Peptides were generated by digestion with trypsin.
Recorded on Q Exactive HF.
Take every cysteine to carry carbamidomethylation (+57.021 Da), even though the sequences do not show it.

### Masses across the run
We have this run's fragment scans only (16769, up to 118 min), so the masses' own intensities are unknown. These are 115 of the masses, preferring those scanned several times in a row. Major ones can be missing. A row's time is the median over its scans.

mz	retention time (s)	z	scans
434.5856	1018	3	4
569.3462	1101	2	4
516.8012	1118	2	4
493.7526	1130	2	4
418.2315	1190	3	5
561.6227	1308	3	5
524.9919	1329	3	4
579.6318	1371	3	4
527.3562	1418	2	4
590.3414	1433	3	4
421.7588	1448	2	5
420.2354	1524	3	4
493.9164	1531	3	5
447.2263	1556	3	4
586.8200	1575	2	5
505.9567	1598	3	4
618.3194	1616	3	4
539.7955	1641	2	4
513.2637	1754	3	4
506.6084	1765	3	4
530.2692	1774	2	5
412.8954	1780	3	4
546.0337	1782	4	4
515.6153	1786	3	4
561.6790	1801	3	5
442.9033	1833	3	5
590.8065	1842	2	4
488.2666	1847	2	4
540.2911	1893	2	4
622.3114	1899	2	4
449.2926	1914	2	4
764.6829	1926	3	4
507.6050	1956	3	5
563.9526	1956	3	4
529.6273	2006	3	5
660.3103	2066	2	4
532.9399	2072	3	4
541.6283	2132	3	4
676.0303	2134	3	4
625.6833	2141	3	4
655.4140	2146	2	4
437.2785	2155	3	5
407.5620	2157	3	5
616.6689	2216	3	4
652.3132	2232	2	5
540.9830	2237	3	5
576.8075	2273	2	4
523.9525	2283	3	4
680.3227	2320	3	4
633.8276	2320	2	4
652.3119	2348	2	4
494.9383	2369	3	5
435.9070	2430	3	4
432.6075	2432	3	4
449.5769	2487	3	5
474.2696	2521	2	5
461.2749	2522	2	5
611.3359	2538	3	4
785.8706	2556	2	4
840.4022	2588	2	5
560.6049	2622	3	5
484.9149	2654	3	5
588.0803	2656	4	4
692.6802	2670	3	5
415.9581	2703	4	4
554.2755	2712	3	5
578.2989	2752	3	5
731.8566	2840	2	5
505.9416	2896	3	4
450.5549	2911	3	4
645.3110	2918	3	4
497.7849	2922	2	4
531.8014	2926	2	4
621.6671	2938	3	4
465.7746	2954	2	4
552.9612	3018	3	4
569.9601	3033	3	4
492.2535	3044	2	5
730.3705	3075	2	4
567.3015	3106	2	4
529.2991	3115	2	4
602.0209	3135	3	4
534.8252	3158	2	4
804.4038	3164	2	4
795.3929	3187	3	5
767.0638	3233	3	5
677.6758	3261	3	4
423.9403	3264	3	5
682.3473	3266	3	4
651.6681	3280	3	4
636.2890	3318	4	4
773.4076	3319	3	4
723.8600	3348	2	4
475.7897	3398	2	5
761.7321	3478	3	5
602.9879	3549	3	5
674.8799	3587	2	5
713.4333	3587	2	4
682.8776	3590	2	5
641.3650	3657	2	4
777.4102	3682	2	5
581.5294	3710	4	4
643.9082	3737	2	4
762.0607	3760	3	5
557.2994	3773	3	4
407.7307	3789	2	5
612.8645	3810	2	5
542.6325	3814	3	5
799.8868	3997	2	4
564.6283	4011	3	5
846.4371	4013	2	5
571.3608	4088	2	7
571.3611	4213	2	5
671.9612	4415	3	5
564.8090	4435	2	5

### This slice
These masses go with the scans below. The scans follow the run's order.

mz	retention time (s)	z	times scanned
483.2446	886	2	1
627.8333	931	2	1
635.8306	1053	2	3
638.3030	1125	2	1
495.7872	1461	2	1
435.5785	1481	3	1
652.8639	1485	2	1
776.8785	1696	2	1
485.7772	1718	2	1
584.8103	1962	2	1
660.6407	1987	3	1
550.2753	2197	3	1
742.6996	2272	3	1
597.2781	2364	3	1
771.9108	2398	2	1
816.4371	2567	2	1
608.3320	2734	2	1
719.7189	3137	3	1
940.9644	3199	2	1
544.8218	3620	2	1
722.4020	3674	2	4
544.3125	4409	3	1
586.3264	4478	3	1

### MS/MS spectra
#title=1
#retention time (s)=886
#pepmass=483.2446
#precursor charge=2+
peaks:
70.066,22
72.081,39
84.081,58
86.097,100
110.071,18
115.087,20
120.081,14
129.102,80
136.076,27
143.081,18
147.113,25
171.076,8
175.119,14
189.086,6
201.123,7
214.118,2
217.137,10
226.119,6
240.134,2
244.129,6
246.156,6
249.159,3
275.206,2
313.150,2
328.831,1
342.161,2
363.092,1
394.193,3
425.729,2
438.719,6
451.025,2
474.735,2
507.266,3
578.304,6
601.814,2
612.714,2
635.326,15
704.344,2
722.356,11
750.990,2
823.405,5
Best candidate: AATSGANFAR, 99%
Assignments: a2 = 115.087; imm(F) = 120.081; b2 = 143.081; y1 = 175.119; b3-H2O = 226.119; b3 = 244.129; y2 = 246.156; b4-H2O = 313.150; y9-H2O(2+) = 438.719; precursor-NH3(2+) = 474.735; y4 = 507.266; y5 = 578.304; y6 = 635.326; y7-H2O = 704.344; y7 = 722.356; y8 = 823.405

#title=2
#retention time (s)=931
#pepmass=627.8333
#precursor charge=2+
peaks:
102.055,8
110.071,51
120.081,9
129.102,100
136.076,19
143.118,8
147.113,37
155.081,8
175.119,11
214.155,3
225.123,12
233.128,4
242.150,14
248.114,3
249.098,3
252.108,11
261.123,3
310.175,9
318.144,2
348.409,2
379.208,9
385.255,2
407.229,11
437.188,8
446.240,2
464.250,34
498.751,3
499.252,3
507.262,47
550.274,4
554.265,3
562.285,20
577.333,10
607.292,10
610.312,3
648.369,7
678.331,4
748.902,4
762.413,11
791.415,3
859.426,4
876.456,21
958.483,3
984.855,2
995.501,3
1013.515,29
Best candidate: IQHNNAIGPYK, 99%
Assignments: imm(H) = 110.071; y1-H2O = 129.102; imm(Y) = 136.076; y1 = 147.113; int. GP = 155.081; a2 = 214.155; b2-NH3 = 225.123; int. PY-CO = 233.128; b2 = 242.150; int. HN = 252.108; int. PY = 261.123; y2 = 310.175; int. GPY = 318.144; b3 = 379.208; y3 = 407.229; int. HNNA = 437.188; y4-H2O = 446.240; y4 = 464.250; y9-NH3(2+) = 498.751; y9-NH3(2+) iso1 = 499.252; y9(2+) = 507.262; y5 = 577.333; b5 = 607.292; y6 = 648.369; b6 = 678.331; y7 = 762.413; b7 = 791.415; y8-NH3 = 859.426; y8 = 876.456; y9 = 1013.515

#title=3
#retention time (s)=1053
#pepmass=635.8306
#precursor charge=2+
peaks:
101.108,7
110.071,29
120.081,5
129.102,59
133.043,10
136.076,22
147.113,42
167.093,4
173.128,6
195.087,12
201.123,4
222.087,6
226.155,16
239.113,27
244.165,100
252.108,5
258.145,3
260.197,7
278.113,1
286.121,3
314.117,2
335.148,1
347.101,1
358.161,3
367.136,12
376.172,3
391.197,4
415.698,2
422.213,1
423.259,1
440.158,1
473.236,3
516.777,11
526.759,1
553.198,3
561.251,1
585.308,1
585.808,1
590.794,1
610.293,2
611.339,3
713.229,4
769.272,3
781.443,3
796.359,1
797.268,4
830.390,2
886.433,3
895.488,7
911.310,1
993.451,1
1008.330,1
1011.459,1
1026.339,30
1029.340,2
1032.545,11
Best candidate: THHNAVTSYLK, 99%
Assignments: imm(K) = 101.108; imm(H) = 110.071; y1-H2O = 129.102; imm(Y) = 136.076; y1 = 147.113; b2 = 239.113; y2 = 260.197; b3-H2O = 358.161; b3 = 376.172; b8-H2O(2+) = 415.698; int. HNAV = 422.213; y3 = 423.259; y9(2+) = 516.777; b5 = 561.251; y10(2+) = 585.308; y10(2+) iso1 = 585.808; y5 = 611.339; y7 = 781.443; b8-H2O = 830.390; y8 = 895.488; b9-H2O = 993.451; b9 = 1011.459; y9 = 1032.545

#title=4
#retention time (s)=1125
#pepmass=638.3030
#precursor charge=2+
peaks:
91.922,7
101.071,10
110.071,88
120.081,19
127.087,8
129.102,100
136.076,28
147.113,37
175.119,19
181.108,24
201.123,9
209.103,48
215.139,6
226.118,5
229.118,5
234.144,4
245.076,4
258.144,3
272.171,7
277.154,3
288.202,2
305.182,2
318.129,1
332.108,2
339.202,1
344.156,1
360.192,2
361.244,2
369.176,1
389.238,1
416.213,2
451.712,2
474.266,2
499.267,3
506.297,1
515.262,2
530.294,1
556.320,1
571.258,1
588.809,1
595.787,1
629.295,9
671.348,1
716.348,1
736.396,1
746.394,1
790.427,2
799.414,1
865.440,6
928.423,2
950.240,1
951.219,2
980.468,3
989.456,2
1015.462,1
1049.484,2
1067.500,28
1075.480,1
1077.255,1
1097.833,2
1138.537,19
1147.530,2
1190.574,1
Best candidate: HASDEVYLGER, 85%
Assignments: imm(H) = 110.071; imm(Y) = 136.076; y1 = 175.119; a2 = 181.108; int. EV-CO = 201.123; b2 = 209.103; int. EV = 229.118; int. DE = 245.076; int. YL = 277.154; int. SDE = 332.108; y3-NH3 = 344.156; y6-NH3(2+) = 360.192; y4 = 474.266; precursor-H2O(2+) = 629.295; y6 = 736.396; y7 = 865.440; y8 = 980.468; y9-H2O = 1049.484; y9 = 1067.500; y10 = 1138.537

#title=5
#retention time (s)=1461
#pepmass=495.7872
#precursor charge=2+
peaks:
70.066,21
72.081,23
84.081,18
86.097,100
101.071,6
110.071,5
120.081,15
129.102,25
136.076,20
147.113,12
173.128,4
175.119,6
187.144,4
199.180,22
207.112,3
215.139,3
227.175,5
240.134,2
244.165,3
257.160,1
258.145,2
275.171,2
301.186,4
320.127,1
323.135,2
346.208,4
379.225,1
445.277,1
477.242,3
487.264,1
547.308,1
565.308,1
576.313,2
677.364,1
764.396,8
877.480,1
Best candidate: LLSTMVAQK, 99%
Assignments: imm(V) = 72.081; imm(K-NH3) = 84.081; imm(L/I) = 86.097; imm(Q) = 101.071; y1-H2O = 129.102; y1 = 147.113; a2 = 199.180; b2 = 227.175; y2-H2O = 257.160; y2-NH3 = 258.145; y2 = 275.171; int. STM = 320.127; y3 = 346.208; y4 = 445.277; y5 = 576.313; y6 = 677.364; y7 = 764.396; y8 = 877.480

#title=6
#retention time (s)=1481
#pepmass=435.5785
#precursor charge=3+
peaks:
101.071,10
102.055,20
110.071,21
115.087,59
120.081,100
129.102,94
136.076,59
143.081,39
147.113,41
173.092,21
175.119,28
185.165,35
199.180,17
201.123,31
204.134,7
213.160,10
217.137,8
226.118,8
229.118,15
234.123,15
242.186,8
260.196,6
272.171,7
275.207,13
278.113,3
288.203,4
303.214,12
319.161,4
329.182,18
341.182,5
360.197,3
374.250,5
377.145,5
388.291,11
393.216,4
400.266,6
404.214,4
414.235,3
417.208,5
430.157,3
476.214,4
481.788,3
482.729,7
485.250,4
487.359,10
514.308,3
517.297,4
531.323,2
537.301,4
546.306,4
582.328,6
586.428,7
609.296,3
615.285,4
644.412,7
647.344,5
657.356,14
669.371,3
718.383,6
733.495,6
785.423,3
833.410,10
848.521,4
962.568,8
Best candidate: AAAENDFVVLKK, 99%
Assignments: imm(E) = 102.055; a2 = 115.087; imm(F) = 120.081; y1-H2O = 129.102; b2 = 143.081; y1 = 147.113; y2 = 275.207; int. NDF = 377.145; y3 = 388.291; int. AEND = 430.157; int. NDFV = 476.214; y8(2+) = 481.788; y4 = 487.359; y9-H2O(2+) = 537.301; y9(2+) = 546.306; y5 = 586.428; y6 = 733.495; y7 = 848.521; y8 = 962.568

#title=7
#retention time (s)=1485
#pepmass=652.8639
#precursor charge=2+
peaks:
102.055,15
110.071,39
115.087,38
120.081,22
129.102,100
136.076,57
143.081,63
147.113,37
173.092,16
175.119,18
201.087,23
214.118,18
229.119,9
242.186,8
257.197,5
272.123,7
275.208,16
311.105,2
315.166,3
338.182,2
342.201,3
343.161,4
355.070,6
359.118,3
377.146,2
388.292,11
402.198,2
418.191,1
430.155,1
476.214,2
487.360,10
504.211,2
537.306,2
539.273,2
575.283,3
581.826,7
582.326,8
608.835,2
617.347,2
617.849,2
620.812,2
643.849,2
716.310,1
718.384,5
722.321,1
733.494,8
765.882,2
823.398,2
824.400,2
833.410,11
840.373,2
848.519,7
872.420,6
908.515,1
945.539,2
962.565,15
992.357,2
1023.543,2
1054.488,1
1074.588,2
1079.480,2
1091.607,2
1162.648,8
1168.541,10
Same neutral mass as scan 6, at another charge and at about the same time. Recurring here: that scan's b2, y1, y2, y3, y4, y6, y7 and y8.
Best candidate: AAAENDFVVLKK, 99%
Assignments: imm(E) = 102.055; a2 = 115.087; imm(F) = 120.081; y1-H2O = 129.102; b2 = 143.081; y1 = 147.113; int. AE-CO = 173.092; int. AE = 201.087; b3 = 214.118; int. LK = 242.186; y2-H2O = 257.197; int. AAE = 272.123; y2 = 275.208; a4 = 315.166; b4 = 343.161; int. END = 359.118; int. NDF = 377.146; y3 = 388.292; int. AEND = 430.155; int. NDFV = 476.214; y4 = 487.360; y9-H2O(2+) = 537.306; y10(2+) = 581.826; y10(2+) iso1 = 582.326; y11-NH3(2+) = 608.835; y11(2+) = 617.347; y11(2+) iso1 = 617.849; y6 = 733.494; y7 = 848.519; y8-NH3 = 945.539; y8 = 962.565; y9-NH3 = 1074.588; y9 = 1091.607; y10 = 1162.648

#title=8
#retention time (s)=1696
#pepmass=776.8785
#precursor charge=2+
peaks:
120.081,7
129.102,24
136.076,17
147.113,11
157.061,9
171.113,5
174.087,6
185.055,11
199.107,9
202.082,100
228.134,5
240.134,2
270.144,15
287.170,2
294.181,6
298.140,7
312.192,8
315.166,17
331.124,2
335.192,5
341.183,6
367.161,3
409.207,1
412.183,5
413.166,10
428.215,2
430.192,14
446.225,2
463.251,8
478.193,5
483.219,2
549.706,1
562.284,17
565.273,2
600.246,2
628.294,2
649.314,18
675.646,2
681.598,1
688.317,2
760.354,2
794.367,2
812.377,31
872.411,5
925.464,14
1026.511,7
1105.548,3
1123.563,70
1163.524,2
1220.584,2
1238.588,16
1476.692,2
Best candidate: SNLDPTIYGEQTSK, 99%
Assignments: y1-H2O = 129.102; imm(Y) = 136.076; y1 = 147.113; int. PT-CO = 171.113; a2 = 174.087; b2-NH3 = 185.055; int. PT = 199.107; b2 = 202.082; int. NL = 228.134; a3 = 287.170; int. PTI-H2O = 294.181; b3-NH3 = 298.140; int. PTI = 312.192; b3 = 315.166; y3 = 335.192; b4-H2O = 412.183; b4-NH3 = 413.166; b4 = 430.192; y4-NH3 = 446.225; y4 = 463.251; int. YGEQ = 478.193; y10(2+) = 562.284; b6 = 628.294; y6 = 649.314; y7-H2O = 794.367; y7 = 812.377; y8 = 925.464; y9 = 1026.511; y10-H2O = 1105.548; y10 = 1123.563; y11-H2O = 1220.584; y11 = 1238.588

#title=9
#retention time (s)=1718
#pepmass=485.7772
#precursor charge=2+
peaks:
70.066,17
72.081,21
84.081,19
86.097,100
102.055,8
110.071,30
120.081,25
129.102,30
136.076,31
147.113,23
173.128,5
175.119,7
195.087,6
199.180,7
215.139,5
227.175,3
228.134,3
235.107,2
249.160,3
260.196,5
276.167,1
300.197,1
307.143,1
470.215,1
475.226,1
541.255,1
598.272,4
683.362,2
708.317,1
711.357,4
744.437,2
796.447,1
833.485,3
Best candidate: HGAGFAGLLK, 99%
Assignments: imm(K-NH3) = 84.081; imm(L/I) = 86.097; imm(H) = 110.071; imm(F) = 120.081; y1-H2O = 129.102; y1 = 147.113; b2 = 195.087; int. LL-CO = 199.180; int. LL = 227.175; y2 = 260.196; b5 = 470.215; b6 = 541.255; b7 = 598.272; a8 = 683.362; b8 = 711.357; y9 = 833.485

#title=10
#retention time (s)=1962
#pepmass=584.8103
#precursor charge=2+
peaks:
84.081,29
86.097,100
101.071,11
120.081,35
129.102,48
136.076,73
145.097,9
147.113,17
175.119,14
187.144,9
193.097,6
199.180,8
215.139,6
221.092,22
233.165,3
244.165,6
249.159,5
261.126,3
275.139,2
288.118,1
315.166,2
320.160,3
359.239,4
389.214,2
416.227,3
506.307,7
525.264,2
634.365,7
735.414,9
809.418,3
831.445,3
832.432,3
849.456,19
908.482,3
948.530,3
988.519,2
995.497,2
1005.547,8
Best candidate: YGVNTQFVAR[Methyl], 35%
Assignments: imm(Q) = 101.071; imm(F) = 120.081; imm(Y) = 136.076; a2 = 193.097; b2 = 221.092; int. VNT = 315.166; b3 = 320.160; y3 = 359.239; y7-H2O(2+) = 416.227; y4 = 506.307; y5 = 634.365; y6 = 735.414; y7-H2O = 831.445; y7-NH3 = 832.432; y7 = 849.456; y8 = 948.530; y9-NH3 = 988.519; y9 = 1005.547

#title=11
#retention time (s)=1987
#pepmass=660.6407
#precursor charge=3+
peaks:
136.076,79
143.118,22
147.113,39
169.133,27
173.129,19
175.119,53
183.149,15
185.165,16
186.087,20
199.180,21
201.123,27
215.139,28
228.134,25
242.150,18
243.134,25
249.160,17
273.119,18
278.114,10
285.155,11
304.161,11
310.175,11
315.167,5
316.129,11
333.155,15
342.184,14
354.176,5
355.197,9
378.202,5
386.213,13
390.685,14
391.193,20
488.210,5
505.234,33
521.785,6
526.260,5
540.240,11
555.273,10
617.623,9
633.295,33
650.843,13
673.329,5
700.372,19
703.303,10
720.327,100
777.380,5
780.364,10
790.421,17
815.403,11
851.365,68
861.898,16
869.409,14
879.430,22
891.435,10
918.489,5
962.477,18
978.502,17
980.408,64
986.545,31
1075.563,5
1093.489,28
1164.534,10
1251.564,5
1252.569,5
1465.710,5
Best candidate: ASNAGGVSVSGLEMSQNSER, 99%
Assignments: y1 = 175.119; int. AGG = 186.087; b3 = 273.119; int. AGGV = 285.155; y2 = 304.161; y3 = 391.193; y4-NH3 = 488.210; y4 = 505.234; b7-NH3 = 540.240; y5 = 633.295; y6-NH3 = 703.303; y6 = 720.327; y7 = 851.365; b11-H2O = 869.409; y8 = 980.408; y9 = 1093.489

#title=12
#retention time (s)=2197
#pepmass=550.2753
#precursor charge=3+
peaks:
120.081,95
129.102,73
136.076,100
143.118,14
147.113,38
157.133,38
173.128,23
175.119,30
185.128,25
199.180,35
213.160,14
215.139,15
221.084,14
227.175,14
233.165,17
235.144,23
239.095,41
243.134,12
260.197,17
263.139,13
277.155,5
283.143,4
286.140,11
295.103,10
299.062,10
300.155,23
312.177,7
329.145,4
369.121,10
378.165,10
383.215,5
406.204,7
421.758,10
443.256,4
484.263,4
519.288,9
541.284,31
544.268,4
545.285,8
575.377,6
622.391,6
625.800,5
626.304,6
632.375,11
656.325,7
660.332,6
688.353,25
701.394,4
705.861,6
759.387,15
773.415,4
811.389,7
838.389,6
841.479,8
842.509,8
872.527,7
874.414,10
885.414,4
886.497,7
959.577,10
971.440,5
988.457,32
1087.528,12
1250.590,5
Best candidate: none found

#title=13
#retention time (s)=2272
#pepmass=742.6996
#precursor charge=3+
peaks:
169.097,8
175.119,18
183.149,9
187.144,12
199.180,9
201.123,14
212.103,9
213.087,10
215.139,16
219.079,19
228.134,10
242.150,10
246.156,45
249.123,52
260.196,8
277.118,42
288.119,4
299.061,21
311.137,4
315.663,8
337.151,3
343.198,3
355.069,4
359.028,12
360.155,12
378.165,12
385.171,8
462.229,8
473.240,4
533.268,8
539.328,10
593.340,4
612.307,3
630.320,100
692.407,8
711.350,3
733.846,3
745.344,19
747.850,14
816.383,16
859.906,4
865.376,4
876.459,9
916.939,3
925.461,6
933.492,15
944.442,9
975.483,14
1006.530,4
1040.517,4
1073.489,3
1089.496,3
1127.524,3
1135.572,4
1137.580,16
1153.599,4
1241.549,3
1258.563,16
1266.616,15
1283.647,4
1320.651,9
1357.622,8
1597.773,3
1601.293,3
Best candidate: FETLQLHVGQEQADPATDAR, 99%
Assignments: int. PA = 169.097; y1 = 175.119; int. TL-CO = 187.144; int. DP = 213.087; int. TL = 215.139; int. LQ = 242.150; y2 = 246.156; a2 = 249.123; b2 = 277.118; int. ATD = 288.119; y6(2+) = 315.663; int. TLQ = 343.198; b3-H2O = 360.155; b3 = 378.165; int. DPAT = 385.171; y4 = 462.229; b4-H2O = 473.240; y5 = 533.268; y6-H2O = 612.307; y6 = 630.320; y7 = 745.344; y14(2+) = 747.850; y8 = 816.383; y16-NH3(2+) = 859.906; y9 = 944.442; y18(2+) = 975.483; y10 = 1073.489; b10 = 1153.599; y12 = 1258.563; y13 = 1357.622

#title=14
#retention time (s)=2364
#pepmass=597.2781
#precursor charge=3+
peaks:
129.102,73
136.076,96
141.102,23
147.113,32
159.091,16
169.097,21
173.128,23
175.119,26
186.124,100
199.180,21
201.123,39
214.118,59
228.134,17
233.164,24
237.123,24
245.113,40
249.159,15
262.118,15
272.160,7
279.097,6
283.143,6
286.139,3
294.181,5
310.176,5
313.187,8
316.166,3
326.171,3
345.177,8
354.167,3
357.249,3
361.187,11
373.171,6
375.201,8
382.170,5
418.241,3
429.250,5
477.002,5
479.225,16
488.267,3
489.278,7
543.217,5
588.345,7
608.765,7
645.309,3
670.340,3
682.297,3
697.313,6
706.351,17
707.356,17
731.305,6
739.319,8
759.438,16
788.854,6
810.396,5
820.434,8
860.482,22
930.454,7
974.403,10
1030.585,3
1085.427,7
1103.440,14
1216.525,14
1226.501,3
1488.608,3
Best candidate: NVVNFLENEDHPHPE, 99%
Assignments: a2 = 186.124; b2 = 214.118; y2 = 245.113; b3 = 313.187; int. VNF = 361.187; int. NFL = 375.201; y3 = 382.170; y4 = 479.225; y9-H2O(2+) = 543.217; y10(2+) = 608.765; y11(2+) = 682.297; y6 = 731.305; y12(2+) = 739.319; y13(2+) = 788.854; y8 = 974.403; y9-H2O = 1085.427; y9 = 1103.440; y10 = 1216.525

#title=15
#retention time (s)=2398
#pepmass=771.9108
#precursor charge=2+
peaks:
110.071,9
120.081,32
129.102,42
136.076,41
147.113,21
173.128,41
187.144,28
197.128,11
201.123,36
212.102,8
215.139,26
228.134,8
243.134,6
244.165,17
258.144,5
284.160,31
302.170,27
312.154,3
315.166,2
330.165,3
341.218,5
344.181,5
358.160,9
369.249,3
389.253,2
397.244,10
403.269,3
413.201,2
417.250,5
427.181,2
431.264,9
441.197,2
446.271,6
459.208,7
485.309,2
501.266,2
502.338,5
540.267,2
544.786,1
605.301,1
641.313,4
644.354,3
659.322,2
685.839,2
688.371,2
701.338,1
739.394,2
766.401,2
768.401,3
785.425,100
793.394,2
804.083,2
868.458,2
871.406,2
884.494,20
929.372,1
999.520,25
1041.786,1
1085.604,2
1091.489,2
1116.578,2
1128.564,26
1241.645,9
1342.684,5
Best candidate: SLTLEDVPNQGTIR, 99%
Assignments: a2 = 173.128; int. LT-CO = 187.144; int. VP = 197.128; b2 = 201.123; int. PN = 212.102; int. LT = 215.139; int. LE = 243.134; b3-H2O = 284.160; b3 = 302.170; int. DVP = 312.154; int. TLE = 344.181; int. LED = 358.160; y3 = 389.253; b4-H2O = 397.244; int. EDVP = 441.197; y4 = 446.271; int. TLED = 459.208; b6-H2O = 641.313; b6 = 659.322; y6 = 688.371; y7-NH3 = 768.401; y7 = 785.425; y8 = 884.494; y9 = 999.520; y10 = 1128.564; y11 = 1241.645; y12 = 1342.684

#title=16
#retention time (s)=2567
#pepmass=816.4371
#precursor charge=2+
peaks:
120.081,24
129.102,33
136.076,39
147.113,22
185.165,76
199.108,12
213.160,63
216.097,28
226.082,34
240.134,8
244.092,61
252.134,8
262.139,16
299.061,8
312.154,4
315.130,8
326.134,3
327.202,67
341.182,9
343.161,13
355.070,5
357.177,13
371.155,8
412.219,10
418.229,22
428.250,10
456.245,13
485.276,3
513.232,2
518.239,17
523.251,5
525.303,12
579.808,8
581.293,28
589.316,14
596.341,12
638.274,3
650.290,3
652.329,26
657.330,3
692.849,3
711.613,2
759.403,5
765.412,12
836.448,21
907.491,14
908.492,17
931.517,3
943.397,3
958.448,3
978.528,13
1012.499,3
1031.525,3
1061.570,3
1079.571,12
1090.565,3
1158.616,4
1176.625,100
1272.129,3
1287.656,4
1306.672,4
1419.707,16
Best candidate: IVNEPTAAALAYGVDK, 99%
Assignments: y1-H2O = 129.102; imm(Y) = 136.076; y1 = 147.113; a2 = 185.165; int. PT = 199.108; b2 = 213.160; int. NE-CO = 216.097; int. NE-H2O = 226.082; int. NE = 244.092; y2 = 262.139; b3 = 327.202; int. PTAA = 341.182; int. VNE = 343.161; int. PTAAA = 412.219; y4 = 418.229; a4 = 428.250; b4 = 456.245; int. PTAAAL = 525.303; y12-H2O(2+) = 579.808; y5 = 581.293; y6 = 652.329; y7 = 765.412; y8 = 836.448; y9 = 907.491; y10 = 978.528; y11-H2O = 1061.570; y11 = 1079.571; y12-H2O = 1158.616; y12 = 1176.625; y13-H2O = 1287.656; y14 = 1419.707

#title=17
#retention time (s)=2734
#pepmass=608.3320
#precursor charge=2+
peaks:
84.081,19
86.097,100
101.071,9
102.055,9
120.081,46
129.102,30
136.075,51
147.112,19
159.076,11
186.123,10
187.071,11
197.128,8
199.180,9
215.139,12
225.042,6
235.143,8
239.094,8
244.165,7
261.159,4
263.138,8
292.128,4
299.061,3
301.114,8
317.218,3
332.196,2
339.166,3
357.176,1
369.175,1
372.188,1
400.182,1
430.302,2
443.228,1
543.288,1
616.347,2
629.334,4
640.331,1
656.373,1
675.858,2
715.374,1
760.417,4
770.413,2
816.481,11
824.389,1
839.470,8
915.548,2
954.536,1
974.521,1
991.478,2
Best candidate: DANVGDTIIGIK, 99%
Assignments: imm(K-NH3) = 84.081; imm(L/I) = 86.097; y1-H2O = 129.102; y1 = 147.112; a2 = 159.076; b2 = 187.071; b3 = 301.114; y3 = 317.218; a4 = 372.188; b4 = 400.182; y4 = 430.302; y8 = 816.481; y9 = 915.548

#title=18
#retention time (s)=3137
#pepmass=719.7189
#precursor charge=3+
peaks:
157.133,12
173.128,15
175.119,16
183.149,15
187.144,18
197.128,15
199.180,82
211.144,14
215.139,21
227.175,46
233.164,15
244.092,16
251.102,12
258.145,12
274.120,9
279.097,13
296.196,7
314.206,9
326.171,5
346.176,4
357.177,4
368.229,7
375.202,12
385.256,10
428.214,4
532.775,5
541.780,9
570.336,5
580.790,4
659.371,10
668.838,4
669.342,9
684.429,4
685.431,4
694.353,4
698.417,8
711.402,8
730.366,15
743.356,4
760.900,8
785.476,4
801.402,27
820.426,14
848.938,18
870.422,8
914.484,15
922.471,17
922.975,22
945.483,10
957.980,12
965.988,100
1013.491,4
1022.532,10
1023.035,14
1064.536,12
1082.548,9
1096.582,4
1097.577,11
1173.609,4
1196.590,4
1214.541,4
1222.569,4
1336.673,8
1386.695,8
Best candidate: IISFGPRPNNFLACNAPIR, 99%
Assignments: y1 = 175.119; int. PI-CO = 183.149; a2 = 199.180; int. PI = 211.144; b2 = 227.175; b3-H2O = 296.196; b3 = 314.206; y6-NH3(2+) = 357.177; y3-NH3 = 368.229; int. NFL = 375.202; y3 = 385.256; y5 = 570.336; y6 = 730.366; y7 = 801.402; y14(2+) = 820.426; y15(2+) = 848.938; y8 = 914.484; y16(2+) = 922.471; y16(2+) iso1 = 922.975; y17(2+) = 965.988; y18(2+) = 1022.532; y18(2+) iso1 = 1023.035; b10 = 1096.582; y12 = 1386.695

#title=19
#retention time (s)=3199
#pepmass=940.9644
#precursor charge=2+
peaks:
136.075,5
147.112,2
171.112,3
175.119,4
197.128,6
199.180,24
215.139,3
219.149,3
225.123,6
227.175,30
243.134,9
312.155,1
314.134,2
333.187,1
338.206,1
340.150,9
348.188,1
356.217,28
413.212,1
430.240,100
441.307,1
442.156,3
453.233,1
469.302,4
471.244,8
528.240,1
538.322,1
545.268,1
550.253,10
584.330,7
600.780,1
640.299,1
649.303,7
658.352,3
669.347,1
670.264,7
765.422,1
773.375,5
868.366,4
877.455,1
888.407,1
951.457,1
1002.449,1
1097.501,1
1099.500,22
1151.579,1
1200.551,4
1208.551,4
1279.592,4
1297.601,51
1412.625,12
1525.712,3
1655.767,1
Best candidate: LLELDPTPNDDLDPGTR, 99%
Assignments: y1 = 175.119; a2 = 199.180; int. LE-CO = 215.139; int. LE-H2O = 225.123; b2 = 227.175; int. LE = 243.134; int. DPT = 314.134; y3 = 333.187; b3-H2O = 338.206; b3 = 356.217; y4-NH3 = 413.212; y4 = 430.240; a4 = 441.307; int. PNDD = 442.156; b4 = 469.302; int. LELD = 471.244; y5-NH3 = 528.240; y5 = 545.268; y10(2+) = 550.253; b5 = 584.330; y11(2+) = 600.780; y12-H2O(2+) = 640.299; y12(2+) = 649.303; y6 = 658.352; int. PNDDLD = 670.264; y7 = 773.375; y8 = 888.407; y9 = 1002.449; y10 = 1099.500; y11 = 1200.551; y12-H2O = 1279.592; y12 = 1297.601; y13 = 1412.625; y14 = 1525.712

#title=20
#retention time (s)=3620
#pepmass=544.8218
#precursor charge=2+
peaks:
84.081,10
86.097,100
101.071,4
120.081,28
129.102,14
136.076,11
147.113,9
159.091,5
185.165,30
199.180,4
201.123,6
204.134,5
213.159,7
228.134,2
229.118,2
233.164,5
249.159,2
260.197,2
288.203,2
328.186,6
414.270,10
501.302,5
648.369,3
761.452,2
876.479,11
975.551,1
Best candidate: IVDLFSPIGK, 99%
Assignments: imm(K-NH3) = 84.081; imm(L/I) = 86.097; imm(F) = 120.081; y1-H2O = 129.102; y1 = 147.113; a2 = 185.165; int. DL-CO = 201.123; y2 = 204.134; b2 = 213.159; int. DL = 229.118; b3 = 328.186; y4 = 414.270; y5 = 501.302; y6 = 648.369; y7 = 761.452; y8 = 876.479; y9 = 975.551

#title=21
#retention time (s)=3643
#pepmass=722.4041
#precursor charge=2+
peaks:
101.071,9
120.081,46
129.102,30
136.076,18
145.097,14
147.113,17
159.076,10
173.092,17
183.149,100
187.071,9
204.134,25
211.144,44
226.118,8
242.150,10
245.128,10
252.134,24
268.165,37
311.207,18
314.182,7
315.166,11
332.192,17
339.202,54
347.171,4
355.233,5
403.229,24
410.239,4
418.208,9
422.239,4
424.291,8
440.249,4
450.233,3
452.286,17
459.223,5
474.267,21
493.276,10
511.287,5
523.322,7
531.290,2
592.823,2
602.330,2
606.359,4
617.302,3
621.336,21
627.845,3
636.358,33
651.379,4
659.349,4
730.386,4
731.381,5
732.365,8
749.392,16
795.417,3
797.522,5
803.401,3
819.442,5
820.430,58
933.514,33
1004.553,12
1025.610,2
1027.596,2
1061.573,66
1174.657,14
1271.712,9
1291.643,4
Best candidate: ATPLGAIAQFAAQGK, 99%
Assignments: imm(Q) = 101.071; imm(F) = 120.081; y1-H2O = 129.102; a2 = 145.097; y1 = 147.113; b2 = 173.092; int. PL-CO = 183.149; y2 = 204.134; int. PL = 211.144; a3 = 242.150; b3-H2O = 252.134; int. PLG = 268.165; y3-H2O = 314.182; y3-NH3 = 315.166; y3 = 332.192; int. PLGA = 339.202; int. AQF = 347.171; int. LGAI = 355.233; y4 = 403.229; int. AQFA = 418.208; b5-H2O = 422.239; b5 = 440.249; int. PLGAI = 452.286; y5 = 474.267; b6-H2O = 493.276; b6 = 511.287; int. PLGAIA = 523.322; y11(2+) = 531.290; b7-H2O = 606.359; y6 = 621.336; y13-NH3(2+) = 627.845; y13(2+) = 636.358; y7-NH3 = 732.365; y7 = 749.392; y8-NH3 = 803.401; y8 = 820.430; y9 = 933.514; y10 = 1004.553; y11 = 1061.573; y12 = 1174.657; y13 = 1271.712

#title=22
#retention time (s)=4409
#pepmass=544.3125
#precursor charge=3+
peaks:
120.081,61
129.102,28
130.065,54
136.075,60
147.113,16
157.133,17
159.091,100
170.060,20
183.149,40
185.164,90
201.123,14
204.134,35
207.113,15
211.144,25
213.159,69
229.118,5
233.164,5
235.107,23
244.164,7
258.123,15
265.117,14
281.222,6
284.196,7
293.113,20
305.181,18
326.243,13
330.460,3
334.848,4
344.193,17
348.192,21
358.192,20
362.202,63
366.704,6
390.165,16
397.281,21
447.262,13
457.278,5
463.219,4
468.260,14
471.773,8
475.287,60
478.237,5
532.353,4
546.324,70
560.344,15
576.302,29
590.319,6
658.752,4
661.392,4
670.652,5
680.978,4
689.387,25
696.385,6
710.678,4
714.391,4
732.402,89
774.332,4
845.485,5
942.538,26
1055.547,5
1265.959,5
Best candidate: IVIAYEPIWAIGTGK, 99%
Assignments: y1-H2O = 129.102; imm(Y) = 136.075; y1 = 147.113; imm(W) = 159.091; int. PI-CO = 183.149; a2 = 185.164; y2 = 204.134; int. AY-CO = 207.113; int. PI = 211.144; b2 = 213.159; int. AY = 235.107; int. WA = 258.123; int. YE-CO = 265.117; int. VIA = 284.196; int. YE = 293.113; y3 = 305.181; b3 = 326.243; y4-H2O = 344.193; int. IAY = 348.192; y7-NH3(2+) = 358.192; y4 = 362.202; y7(2+) = 366.704; int. YEP = 390.165; b4 = 397.281; int. VIAY = 447.262; y5-H2O = 457.278; int. PIWA = 468.260; y9(2+) = 471.773; y5 = 475.287; y6 = 546.324; b5 = 560.344; a6 = 661.392; b6 = 689.387; y7-H2O = 714.391; y7 = 732.402; y8 = 845.485; y9 = 942.538

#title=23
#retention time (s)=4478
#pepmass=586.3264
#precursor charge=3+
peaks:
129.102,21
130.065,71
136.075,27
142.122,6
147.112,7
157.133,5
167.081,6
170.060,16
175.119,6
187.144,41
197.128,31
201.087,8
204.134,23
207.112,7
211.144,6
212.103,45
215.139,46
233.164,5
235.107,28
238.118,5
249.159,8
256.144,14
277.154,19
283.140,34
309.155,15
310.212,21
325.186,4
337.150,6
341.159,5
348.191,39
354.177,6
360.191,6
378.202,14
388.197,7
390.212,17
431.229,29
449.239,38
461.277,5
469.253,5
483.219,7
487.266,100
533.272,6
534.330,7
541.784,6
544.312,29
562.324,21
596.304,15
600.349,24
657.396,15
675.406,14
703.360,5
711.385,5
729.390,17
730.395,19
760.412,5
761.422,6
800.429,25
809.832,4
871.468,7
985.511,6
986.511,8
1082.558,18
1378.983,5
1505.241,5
Best candidate: ITIYAIPNAAELPWGK, 99%
Assignments: y1-H2O = 129.102; imm(Y) = 136.075; y1 = 147.112; a2 = 187.144; b2-H2O = 197.128; int. AE = 201.087; y2 = 204.134; int. YA-CO = 207.112; int. IP = 211.144; int. PN = 212.103; b2 = 215.139; int. YA = 235.107; int. IY-CO = 249.159; int. IY = 277.154; int. PNA = 283.140; b3-H2O = 310.212; int. IPN = 325.186; int. PWG = 341.159; int. IYA = 348.191; int. PNAA = 354.177; int. TIY-H2O = 360.191; int. TIY = 378.202; y3 = 390.212; int. TIYA = 449.239; int. IYAI = 461.277; y4-H2O = 469.253; int. PNAAE = 483.219; y4 = 487.266; y10-NH3(2+) = 533.272; a5 = 534.330; y10(2+) = 541.784; b5-H2O = 544.312; b5 = 562.324; int. PNAAEL = 596.304; y5 = 600.349; b6-H2O = 657.396; b6 = 675.406; y6-H2O = 711.385; y6 = 729.390; y7 = 800.429; y8 = 871.468; y9 = 985.511; y9 iso1 = 986.511; y10 = 1082.558

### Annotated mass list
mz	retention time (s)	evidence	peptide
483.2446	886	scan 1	AATSGANFAR
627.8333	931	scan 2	IQHNNAIGPYK
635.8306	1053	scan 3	THHNAVTSYLK
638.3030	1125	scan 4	HASDEVYLGER
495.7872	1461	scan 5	LLSTMVAQK
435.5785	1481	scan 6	AAAENDFVVLKK
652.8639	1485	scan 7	AAAENDFVVLKK
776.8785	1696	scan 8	SNLDPTIYGEQTSK
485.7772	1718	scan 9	HGAGFAGLLK
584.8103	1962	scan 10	YGVNTQFVAR[Methyl] (only a guess)
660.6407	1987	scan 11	ASNAGGVSVSGLEMSQNSER
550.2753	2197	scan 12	unknown
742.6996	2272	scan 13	FETLQLHVGQEQADPATDAR
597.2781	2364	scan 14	NVVNFLENEDHPHPE
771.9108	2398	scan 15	SLTLEDVPNQGTIR
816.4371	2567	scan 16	IVNEPTAAALAYGVDK
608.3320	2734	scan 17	DANVGDTIIGIK
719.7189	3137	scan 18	IISFGPRPNNFLACNAPIR
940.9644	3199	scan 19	LLELDPTPNDDLDPGTR
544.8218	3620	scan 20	IVDLFSPIGK
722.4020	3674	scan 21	ATPLGAIAQFAAQGK
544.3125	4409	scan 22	IVIAYEPIWAIGTGK
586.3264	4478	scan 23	ITIYAIPNAAELPWGK